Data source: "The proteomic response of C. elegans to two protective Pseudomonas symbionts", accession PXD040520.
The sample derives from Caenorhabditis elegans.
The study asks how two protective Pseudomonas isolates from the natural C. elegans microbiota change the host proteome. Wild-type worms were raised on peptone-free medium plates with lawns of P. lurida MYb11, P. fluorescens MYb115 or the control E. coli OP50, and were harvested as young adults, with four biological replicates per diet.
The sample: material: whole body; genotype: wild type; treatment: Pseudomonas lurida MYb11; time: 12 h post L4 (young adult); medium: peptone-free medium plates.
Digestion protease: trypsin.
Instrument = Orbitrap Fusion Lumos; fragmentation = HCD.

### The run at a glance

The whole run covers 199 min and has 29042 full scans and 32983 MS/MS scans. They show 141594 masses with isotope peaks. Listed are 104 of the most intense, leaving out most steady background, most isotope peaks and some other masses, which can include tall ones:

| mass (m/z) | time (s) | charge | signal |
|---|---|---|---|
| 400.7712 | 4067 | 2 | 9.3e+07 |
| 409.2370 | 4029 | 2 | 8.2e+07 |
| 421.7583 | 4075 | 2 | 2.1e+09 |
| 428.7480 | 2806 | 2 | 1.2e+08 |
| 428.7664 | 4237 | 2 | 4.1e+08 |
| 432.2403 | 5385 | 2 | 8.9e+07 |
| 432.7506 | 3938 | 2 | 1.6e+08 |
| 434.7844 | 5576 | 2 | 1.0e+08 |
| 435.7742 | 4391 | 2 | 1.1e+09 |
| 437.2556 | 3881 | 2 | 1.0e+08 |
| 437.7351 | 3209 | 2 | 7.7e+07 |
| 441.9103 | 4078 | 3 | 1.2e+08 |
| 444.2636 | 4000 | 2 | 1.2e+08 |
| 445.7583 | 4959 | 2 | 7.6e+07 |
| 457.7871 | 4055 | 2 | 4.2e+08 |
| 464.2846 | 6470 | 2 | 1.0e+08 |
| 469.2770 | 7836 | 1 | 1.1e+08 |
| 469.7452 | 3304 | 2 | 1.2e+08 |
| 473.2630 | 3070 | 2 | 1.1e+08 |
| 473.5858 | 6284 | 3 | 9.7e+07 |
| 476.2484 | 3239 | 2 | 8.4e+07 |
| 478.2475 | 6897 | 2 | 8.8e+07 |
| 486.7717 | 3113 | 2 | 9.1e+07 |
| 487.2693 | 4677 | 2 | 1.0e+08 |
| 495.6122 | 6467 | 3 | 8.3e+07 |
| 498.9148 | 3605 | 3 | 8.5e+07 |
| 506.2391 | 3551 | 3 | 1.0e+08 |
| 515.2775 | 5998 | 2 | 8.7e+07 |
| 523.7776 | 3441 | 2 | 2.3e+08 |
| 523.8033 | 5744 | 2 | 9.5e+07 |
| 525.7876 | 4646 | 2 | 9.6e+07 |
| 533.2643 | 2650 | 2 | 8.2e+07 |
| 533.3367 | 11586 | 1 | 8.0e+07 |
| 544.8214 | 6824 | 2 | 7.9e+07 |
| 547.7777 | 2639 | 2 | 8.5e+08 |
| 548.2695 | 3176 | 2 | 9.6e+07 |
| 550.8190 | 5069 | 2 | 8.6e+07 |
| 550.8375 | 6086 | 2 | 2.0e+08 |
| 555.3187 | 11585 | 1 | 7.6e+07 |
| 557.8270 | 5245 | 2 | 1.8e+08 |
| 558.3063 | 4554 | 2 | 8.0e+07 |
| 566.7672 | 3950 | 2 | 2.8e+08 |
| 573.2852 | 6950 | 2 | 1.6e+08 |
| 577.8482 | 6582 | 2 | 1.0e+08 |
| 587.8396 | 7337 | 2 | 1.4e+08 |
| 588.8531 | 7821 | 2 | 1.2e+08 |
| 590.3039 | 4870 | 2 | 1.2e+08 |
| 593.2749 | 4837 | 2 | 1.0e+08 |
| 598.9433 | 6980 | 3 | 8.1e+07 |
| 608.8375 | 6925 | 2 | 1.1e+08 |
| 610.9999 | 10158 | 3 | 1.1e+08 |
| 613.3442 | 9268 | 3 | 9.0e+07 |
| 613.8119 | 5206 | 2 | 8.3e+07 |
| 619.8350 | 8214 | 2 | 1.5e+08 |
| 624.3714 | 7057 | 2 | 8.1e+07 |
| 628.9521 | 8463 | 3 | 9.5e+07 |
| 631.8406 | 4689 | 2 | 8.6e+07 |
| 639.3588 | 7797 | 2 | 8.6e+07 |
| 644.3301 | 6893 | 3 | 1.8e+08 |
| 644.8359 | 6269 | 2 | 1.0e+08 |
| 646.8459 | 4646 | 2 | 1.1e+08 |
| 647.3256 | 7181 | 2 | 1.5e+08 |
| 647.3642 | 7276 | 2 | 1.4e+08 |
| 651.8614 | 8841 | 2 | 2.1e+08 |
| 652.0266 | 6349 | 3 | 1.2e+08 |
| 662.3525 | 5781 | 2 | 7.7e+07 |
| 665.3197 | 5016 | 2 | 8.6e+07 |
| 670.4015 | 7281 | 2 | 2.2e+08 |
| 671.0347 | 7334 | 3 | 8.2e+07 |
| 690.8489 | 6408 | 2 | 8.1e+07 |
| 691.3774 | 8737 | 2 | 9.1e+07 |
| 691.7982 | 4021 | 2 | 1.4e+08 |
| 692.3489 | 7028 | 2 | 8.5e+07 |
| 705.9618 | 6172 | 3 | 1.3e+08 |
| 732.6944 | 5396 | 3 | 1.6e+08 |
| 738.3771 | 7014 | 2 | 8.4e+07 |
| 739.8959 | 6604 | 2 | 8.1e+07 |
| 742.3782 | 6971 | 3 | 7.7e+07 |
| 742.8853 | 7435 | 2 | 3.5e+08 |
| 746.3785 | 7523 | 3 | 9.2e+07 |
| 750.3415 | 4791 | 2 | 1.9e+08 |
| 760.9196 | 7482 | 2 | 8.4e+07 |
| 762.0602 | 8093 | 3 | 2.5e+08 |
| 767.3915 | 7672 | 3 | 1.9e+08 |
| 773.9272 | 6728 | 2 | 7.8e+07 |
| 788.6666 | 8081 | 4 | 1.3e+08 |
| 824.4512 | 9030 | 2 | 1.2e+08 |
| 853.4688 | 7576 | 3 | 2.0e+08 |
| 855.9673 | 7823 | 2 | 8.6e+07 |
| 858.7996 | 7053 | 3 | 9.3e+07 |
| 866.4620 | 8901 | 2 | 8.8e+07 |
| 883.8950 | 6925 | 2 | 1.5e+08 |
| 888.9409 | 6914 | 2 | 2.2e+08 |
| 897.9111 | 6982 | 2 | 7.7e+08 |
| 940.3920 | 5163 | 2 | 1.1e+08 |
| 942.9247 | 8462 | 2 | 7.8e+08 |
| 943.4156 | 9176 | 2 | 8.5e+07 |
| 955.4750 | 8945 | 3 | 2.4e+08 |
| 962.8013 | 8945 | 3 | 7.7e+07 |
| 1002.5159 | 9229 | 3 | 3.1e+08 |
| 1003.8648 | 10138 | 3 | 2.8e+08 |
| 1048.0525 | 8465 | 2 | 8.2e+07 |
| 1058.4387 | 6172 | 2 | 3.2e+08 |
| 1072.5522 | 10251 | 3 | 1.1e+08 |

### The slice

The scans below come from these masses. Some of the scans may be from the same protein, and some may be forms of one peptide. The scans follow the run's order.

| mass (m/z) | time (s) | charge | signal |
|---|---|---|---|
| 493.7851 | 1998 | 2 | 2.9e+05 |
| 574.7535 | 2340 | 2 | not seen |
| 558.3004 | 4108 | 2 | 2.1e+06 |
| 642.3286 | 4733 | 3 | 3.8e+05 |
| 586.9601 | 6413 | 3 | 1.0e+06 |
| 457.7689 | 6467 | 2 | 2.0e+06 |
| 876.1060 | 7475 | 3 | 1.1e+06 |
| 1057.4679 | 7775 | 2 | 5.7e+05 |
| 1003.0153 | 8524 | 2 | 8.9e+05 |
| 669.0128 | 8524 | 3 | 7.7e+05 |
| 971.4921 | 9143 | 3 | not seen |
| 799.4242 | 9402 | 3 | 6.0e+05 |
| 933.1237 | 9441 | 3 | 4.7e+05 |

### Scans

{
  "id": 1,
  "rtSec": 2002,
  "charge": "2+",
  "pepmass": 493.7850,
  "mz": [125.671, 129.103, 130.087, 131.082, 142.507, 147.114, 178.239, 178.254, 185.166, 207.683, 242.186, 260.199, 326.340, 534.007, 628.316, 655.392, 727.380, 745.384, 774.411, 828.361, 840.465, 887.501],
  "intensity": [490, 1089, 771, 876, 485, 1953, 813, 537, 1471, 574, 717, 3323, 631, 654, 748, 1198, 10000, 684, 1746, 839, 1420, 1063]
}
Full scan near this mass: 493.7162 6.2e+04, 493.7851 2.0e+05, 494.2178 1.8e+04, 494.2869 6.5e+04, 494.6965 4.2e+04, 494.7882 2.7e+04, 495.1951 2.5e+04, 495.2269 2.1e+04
Fragment assignments: 147.114 [y1+ +K], 260.199 [y2+ +I], 774.411 [y6+], 887.501 [y7+ +I], 727.380 [b6+], 840.465 [b7+ +I], 129.103 [y1-H2O+], 130.087 [y1-NH3+], 242.186 [y2-H2O+], 185.166 [a2+]
Best match: VINREDIK 95%
Source protein: AFG3-like protein spg-7 (spg-7, Q9N3T5)

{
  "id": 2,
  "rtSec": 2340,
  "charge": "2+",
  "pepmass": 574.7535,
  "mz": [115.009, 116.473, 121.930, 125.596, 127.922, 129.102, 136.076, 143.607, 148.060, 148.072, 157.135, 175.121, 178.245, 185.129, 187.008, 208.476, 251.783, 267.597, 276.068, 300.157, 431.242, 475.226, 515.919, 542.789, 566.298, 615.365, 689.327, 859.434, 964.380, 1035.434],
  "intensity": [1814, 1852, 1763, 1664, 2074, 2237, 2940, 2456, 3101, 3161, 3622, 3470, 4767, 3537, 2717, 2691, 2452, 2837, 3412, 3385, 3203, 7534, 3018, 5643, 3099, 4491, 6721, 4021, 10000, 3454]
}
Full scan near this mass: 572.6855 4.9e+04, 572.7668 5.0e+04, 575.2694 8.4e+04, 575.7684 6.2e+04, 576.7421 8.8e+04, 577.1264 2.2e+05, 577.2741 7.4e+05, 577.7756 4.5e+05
Fragment assignments: 175.121 [y1+ +R], 475.226 [y4+ +GQD], 689.327 [y6+ +DV], 964.380 [y8+ +DC[Carbamidomethyl]], 1035.434 [y9+ +A], 185.129 [b2+ +LA], 300.157 [b3+ +D], 157.135 [a2+]
Best match: LADC[Carbamidomethyl]DVGQDR 99%
Source protein: DEAD-box ATP-dependent RNA helicase rde-12 (rde-12, P90897)

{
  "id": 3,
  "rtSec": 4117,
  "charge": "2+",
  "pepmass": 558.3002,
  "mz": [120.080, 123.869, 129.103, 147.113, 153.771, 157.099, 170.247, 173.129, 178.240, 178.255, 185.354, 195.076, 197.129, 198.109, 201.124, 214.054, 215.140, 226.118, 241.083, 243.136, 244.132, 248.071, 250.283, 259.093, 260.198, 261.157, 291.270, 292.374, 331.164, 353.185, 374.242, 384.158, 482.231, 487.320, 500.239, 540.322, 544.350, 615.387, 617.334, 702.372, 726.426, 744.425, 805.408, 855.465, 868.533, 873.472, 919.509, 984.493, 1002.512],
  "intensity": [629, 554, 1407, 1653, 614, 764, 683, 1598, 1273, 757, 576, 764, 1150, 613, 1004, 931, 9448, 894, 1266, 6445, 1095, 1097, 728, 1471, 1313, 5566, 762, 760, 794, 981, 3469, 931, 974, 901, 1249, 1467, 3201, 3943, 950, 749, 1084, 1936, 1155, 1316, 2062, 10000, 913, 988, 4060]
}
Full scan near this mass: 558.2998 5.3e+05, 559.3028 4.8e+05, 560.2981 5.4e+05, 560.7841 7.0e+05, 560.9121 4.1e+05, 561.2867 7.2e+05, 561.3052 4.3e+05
Fragment assignments: 147.113 [y1+ +K], 261.157 [y2+ +N], 374.242 [y3+ +I], 544.350 [y5+ +GL], 615.387 [y6+ +A], 744.425 [y7+ +E], 873.472 [y8+ +E], 1002.512 [y9+ +E], 243.136 [b2+ +LE], 129.103 [y1-H2O+], 244.132 [y2-NH3+], 726.426 [y7-H2O+], 855.465 [y8-H2O+], 215.140 [a2+], 241.083 [EE-H2O internal], 259.093 [EE internal]
Best match: LEEEAGLINK 99%
Source protein: Glycine cleavage system H protein (gcsh-2, Q20634)

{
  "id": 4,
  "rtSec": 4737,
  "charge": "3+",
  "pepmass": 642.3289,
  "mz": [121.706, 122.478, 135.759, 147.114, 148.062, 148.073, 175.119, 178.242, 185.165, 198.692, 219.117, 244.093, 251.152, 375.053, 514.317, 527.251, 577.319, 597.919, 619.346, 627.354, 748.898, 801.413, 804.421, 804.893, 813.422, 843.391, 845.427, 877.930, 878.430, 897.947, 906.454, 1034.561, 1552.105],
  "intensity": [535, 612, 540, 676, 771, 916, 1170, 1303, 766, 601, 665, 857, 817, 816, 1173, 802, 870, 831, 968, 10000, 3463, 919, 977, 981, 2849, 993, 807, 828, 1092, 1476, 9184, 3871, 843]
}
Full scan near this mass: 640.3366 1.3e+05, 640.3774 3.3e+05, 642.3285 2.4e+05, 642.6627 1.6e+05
Fragment assignments: 175.119 [y1+ +R], 627.354 [y11++], 748.898 [y13++ +NE], 813.422 [y14++ +E], 877.930 [y15++ +E], 906.454 [y16++ +G], 804.421 [y14-H2O++], 897.947 [y16-NH3++], 244.093 [EN internal], 878.430 [y15++ M+1]
Best match: IGEENEPELTGQSIRPR 90%
Source protein: JNK-interacting protein (unc-16, P34609)

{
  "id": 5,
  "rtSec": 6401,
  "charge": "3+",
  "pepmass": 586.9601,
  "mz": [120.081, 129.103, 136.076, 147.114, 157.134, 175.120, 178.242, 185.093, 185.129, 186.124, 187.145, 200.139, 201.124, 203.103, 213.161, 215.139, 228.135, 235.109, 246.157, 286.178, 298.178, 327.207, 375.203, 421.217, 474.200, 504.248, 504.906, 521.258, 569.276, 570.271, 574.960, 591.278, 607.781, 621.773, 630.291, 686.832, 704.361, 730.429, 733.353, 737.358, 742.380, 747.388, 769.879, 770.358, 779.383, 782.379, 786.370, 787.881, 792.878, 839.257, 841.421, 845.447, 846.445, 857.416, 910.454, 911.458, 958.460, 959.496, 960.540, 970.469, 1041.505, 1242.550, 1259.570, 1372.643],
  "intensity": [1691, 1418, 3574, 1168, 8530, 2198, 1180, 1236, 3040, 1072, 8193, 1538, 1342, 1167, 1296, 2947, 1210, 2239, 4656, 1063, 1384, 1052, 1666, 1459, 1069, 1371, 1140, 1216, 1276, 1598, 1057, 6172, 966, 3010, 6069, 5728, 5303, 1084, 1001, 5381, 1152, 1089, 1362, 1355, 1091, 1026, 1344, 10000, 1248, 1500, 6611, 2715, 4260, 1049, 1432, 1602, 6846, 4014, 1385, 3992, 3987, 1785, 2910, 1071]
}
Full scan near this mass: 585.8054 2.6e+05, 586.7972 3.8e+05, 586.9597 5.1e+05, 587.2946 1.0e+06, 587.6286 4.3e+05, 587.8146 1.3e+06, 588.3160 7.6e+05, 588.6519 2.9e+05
Fragment assignments: -
Best match: unassigned

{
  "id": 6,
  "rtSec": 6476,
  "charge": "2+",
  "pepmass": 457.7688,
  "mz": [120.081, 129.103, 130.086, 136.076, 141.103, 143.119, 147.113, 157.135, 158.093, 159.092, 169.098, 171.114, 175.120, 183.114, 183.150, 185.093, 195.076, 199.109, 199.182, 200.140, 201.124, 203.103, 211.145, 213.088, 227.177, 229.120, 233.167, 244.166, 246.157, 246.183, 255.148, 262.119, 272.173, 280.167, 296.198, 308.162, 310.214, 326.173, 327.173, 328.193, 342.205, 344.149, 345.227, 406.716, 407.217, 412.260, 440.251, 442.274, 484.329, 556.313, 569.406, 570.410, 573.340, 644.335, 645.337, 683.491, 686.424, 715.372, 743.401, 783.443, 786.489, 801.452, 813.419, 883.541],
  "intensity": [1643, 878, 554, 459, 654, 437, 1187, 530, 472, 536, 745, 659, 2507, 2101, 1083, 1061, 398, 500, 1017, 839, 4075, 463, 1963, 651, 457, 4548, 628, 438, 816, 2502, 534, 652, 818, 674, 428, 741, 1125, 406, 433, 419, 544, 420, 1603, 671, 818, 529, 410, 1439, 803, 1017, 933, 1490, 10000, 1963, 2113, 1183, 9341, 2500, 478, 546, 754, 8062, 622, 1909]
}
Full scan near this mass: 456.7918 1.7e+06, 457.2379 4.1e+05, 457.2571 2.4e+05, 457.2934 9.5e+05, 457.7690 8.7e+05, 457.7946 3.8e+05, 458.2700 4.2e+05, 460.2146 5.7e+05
Fragment assignments: 175.120 [y1+ +R], 246.157 [y2+ +A], 345.227 [y3+ +V], 573.340 [y5+ +DL], 686.424 [y6+ +I], 801.452 [y7+ +D], 229.120 [b2+ +LD], 342.205 [b3+ +I], 158.093 [y1-NH3+], 556.313 [y5-NH3+], 783.443 [y7-H2O+], 201.124 [a2+], 143.119 [VA-CO internal], 171.114 [VA internal], 344.149 [DID internal]
Best match: LDIDLVAR 85% or IDIEVLGR 10%
More than one sequence is compatible with the scan.
Source protein: Serine/threonine-protein phosphatase PP1-gamma (gsp-3, O02658) (or a close relative)

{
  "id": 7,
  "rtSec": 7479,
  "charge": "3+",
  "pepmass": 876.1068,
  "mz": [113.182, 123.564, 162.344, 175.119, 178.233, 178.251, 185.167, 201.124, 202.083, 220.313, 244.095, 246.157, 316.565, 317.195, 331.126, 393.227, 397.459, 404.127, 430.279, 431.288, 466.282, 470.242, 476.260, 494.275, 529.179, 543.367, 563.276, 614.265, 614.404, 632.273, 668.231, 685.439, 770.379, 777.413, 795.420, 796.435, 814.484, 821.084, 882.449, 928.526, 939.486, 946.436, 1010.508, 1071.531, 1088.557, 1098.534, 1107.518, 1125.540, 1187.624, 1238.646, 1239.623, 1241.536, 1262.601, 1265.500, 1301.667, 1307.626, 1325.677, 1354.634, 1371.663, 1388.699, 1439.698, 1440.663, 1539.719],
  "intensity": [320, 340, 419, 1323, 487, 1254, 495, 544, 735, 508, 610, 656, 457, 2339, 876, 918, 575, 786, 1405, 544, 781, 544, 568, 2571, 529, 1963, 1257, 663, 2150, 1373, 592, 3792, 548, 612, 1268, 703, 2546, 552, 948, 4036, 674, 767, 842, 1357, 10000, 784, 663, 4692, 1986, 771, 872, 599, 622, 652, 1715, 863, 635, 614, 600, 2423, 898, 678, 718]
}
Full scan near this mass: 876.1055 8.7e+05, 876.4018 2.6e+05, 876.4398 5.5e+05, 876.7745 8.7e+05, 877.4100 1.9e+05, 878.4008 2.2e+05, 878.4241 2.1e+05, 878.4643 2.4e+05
Fragment assignments: 175.119 [y1+ +R], 246.157 [y2+ +A], 317.195 [y3+ +A], 430.279 [y4+ +I], 543.367 [y5+ +L], 614.404 [y6+ +A], 685.439 [y7+ +A], 814.484 [y8+ +E], 928.526 [y9+ +N], 1088.557 [y10+ +C[Carbamidomethyl]], 1187.624 [y11+ +V], 1301.667 [y12+ +N], 1388.699 [y13+ +S], 393.227 [b4+], 494.275 [b5+ +T], 795.420 [b8+ +PGF], 882.449 [b9+ +S], 939.486 [b10+ +G], 470.242 [b10++], 1010.508 [b11+ +A], 1125.540 [b12+ +D], 563.276 [b12++], 1439.698 [b15+ +ISN], 1071.531 [y10-NH3+], 1371.663 [y13-NH3+], 476.260 [b5-H2O+], 777.413 [b8-H2O+], 1107.518 [b12-H2O+], 466.282 [a5+], 201.124 [IS internal], 202.083 [SN internal], 244.095 [NE internal], 331.126 [SGAD internal], 404.127 [C[Carbamidomethyl]NE internal]
Best match: LAAHTPGFSGADISNVC[Carbamidomethyl]NEAALIAAR 99%
Source protein: AFG3-like protein spg-7 (spg-7, Q9N3T5)

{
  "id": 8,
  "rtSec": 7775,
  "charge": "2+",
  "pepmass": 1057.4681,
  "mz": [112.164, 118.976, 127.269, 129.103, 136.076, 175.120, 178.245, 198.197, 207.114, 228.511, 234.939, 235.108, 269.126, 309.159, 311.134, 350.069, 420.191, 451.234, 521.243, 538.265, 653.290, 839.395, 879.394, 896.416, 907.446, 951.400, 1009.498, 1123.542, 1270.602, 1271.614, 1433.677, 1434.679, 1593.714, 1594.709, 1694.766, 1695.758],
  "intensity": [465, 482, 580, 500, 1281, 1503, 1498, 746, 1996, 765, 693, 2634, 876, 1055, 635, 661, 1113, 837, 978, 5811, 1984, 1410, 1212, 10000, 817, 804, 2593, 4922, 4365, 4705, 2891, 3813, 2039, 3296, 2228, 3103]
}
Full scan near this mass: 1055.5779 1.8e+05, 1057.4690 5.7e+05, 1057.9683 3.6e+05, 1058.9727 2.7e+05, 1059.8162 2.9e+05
Fragment assignments: 175.120 [y1+ +R], 451.234 [y3+ +FE], 538.265 [y4+ +S], 653.290 [y5+ +D], 839.395 [y7+ +SV], 896.416 [y8+ +G], 1009.498 [y9+ +I], 1123.542 [y10+ +N], 1270.602 [y11+ +F], 1433.677 [y12+ +Y], 1593.714 [y13+ +C[Carbamidomethyl]], 1694.766 [y14+ +T], 235.108 [b2+ +YA], 420.191 [b4+ +GQ], 521.243 [b5+ +T], 879.394 [y8-NH3+], 207.114 [a2+], 136.076 [imm. Y], 1271.614 [y11+ M+1], 1434.679 [y12+ M+1], 1594.709 [y13+ M+1], 1695.758 [y14+ M+1]
Best match: YAGQTC[Carbamidomethyl]YFNIGSVDSFER 99%
Source protein: AFG3-like protein spg-7 (spg-7, Q9N3T5)

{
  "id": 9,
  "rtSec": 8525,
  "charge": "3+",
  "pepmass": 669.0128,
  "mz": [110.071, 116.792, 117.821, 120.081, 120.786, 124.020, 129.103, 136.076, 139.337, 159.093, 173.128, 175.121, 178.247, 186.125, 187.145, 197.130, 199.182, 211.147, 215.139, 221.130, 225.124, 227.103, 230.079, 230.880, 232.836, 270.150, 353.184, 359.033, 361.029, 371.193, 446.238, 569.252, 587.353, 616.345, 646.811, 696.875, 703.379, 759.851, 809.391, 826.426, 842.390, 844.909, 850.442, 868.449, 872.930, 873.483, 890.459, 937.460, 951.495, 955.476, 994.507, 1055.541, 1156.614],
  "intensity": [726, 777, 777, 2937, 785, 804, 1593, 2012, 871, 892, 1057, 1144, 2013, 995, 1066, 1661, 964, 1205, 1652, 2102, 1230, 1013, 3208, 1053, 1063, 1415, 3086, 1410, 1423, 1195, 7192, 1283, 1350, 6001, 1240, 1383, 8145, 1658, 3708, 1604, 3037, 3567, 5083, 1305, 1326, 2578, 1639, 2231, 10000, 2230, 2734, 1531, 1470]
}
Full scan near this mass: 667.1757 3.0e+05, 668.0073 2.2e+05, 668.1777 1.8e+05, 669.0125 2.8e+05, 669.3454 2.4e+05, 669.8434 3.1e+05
Fragment assignments: 175.121 [y1+ +R], 446.238 [y4+ +PSS], 616.345 [y6+ +GL], 703.379 [y7+ +S], 850.442 [y8+ +F], 951.495 [y9+ +T], 371.193 [b3+ +ELQ], 842.390 [b7+], 955.476 [b8+ +L], 225.124 [b2-H2O+], 353.184 [b3-H2O+], 937.460 [b8-H2O+], 215.139 [a2+], 211.147 [LP internal], 120.081 [imm. F]
Best match: ELQIDENLVTFSGLPSSR 99%
Source protein: WD_REPEATS_REGION domain-containing protein (CELE_Y45F10D.7, O62477)

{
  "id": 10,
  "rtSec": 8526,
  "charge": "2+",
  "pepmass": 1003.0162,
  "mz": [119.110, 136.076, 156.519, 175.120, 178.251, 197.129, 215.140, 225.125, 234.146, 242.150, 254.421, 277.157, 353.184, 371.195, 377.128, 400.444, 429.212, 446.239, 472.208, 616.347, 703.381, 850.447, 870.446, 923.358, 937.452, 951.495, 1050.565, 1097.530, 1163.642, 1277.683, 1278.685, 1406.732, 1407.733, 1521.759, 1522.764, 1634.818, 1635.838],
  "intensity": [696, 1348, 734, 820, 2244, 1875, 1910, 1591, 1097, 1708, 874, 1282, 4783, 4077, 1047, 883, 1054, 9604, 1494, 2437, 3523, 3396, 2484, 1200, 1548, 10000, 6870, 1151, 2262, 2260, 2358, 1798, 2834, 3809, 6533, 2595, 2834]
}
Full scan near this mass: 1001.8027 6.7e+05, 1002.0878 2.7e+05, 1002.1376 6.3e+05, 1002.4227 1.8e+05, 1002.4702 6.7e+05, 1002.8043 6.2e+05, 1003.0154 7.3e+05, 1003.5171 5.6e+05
The same neutral mass as scan 9, at another charge and at about the same time. Recurring here: that scan's b3+, y1+, y4+, y6+, y7+, y8+ and y9+.
Fragment assignments: 175.120 [y1+ +R], 446.239 [y4+ +PSS], 616.347 [y6+ +GL], 703.381 [y7+ +S], 850.447 [y8+ +F], 951.495 [y9+ +T], 1050.565 [y10+ +V], 1163.642 [y11+ +L], 1277.683 [y12+ +N], 1406.732 [y13+ +E], 1521.759 [y14+ +D], 371.195 [b3+ +ELQ], 429.212 [y4-NH3+], 225.125 [b2-H2O+], 353.184 [b3-H2O+], 215.140 [a2+], 242.150 [LQ internal], 472.208 [IDEN internal], 1278.685 [y12+ M+1], 1407.733 [y13+ M+1], 1522.764 [y14+ M+1]
Best match: ELQIDENLVTFSGLPSSR 99%
Source protein: WD_REPEATS_REGION domain-containing protein (CELE_Y45F10D.7, O62477)

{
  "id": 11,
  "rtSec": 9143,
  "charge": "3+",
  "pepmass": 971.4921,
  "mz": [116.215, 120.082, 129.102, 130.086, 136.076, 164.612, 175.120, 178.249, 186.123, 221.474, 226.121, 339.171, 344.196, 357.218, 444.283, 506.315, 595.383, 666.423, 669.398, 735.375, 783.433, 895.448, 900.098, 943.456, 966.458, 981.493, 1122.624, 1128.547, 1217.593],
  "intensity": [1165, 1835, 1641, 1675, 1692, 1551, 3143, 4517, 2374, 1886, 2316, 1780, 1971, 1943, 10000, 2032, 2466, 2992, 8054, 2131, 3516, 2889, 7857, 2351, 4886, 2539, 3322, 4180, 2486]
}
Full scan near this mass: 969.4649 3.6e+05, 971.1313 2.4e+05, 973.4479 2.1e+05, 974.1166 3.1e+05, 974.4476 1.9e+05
Fragment assignments: -
Best match: none found
Part of the spectrum fits: APSLIIAPDGSVLFEC[Carbamidomethyl]IC[Carbamidomethyl]NANPQPTVK (3+, m/z 971.16): 444.283 [y4+], 595.383 [b6+], 666.423 [b7+], 669.398 [y6+], 783.433 [y7+], 1128.547 [y10+]

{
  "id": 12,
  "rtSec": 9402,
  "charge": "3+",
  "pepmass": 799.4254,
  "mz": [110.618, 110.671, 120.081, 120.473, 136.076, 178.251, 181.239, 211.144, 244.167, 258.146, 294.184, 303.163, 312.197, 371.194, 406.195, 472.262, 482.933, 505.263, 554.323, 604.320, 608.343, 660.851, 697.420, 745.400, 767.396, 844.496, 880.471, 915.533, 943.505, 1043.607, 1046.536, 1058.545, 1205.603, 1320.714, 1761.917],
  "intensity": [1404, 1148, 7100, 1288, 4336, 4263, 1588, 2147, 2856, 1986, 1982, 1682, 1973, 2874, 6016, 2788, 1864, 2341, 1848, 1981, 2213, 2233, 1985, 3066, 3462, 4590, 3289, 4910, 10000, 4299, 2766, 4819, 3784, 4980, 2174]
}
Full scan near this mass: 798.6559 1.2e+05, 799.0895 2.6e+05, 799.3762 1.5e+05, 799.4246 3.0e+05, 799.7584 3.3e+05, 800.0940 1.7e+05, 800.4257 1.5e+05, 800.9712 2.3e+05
Fragment assignments: -
Best match: unknown

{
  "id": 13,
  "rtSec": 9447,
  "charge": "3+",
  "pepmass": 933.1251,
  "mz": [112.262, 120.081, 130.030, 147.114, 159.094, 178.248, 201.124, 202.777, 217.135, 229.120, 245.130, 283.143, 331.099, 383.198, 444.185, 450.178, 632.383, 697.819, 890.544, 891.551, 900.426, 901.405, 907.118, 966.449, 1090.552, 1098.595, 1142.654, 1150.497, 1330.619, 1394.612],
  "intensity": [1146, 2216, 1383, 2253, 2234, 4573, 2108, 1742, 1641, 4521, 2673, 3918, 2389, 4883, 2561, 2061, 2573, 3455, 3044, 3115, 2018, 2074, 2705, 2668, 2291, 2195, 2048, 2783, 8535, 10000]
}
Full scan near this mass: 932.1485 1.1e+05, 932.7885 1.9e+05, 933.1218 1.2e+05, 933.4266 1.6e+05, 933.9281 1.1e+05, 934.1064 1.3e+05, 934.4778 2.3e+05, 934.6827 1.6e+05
Fragment assignments: -
Best match: none found

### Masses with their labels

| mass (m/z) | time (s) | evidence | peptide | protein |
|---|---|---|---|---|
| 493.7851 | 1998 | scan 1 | VINREDIK | spg-7 |
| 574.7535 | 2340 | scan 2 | LADC[Carbamidomethyl]DVGQDR | rde-12 |
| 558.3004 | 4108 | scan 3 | LEEEAGLINK | gcsh-2 |
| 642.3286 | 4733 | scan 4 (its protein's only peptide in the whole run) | IGEENEPELTGQSIRPR | unc-16 (rests on one peptide) |
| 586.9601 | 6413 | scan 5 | unknown | - |
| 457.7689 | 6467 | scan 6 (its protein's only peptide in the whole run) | LDIDLVAR | gsp-3 (or a close relative) (rests on one peptide) |
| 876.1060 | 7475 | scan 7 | LAAHTPGFSGADISNVC[Carbamidomethyl]NEAALIAAR | spg-7 |
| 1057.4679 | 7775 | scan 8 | YAGQTC[Carbamidomethyl]YFNIGSVDSFER | spg-7 |
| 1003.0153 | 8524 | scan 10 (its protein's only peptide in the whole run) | ELQIDENLVTFSGLPSSR | WD_REPEATS_REGION domain-containing protein (O62477) (rests on one peptide) |
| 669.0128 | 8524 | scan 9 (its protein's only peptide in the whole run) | ELQIDENLVTFSGLPSSR | WD_REPEATS_REGION domain-containing protein (O62477) (rests on one peptide) |
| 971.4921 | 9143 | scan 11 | unknown | - |
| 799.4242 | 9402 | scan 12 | unknown | - |
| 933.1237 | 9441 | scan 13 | unknown | - |

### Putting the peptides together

- Scans 1, 7 and 8: 3 peptides of AFG3-like protein spg-7 (spg-7, Q9N3T5). These scans cover residues 183-200, 282-289 and 494-519 of its 782 residues.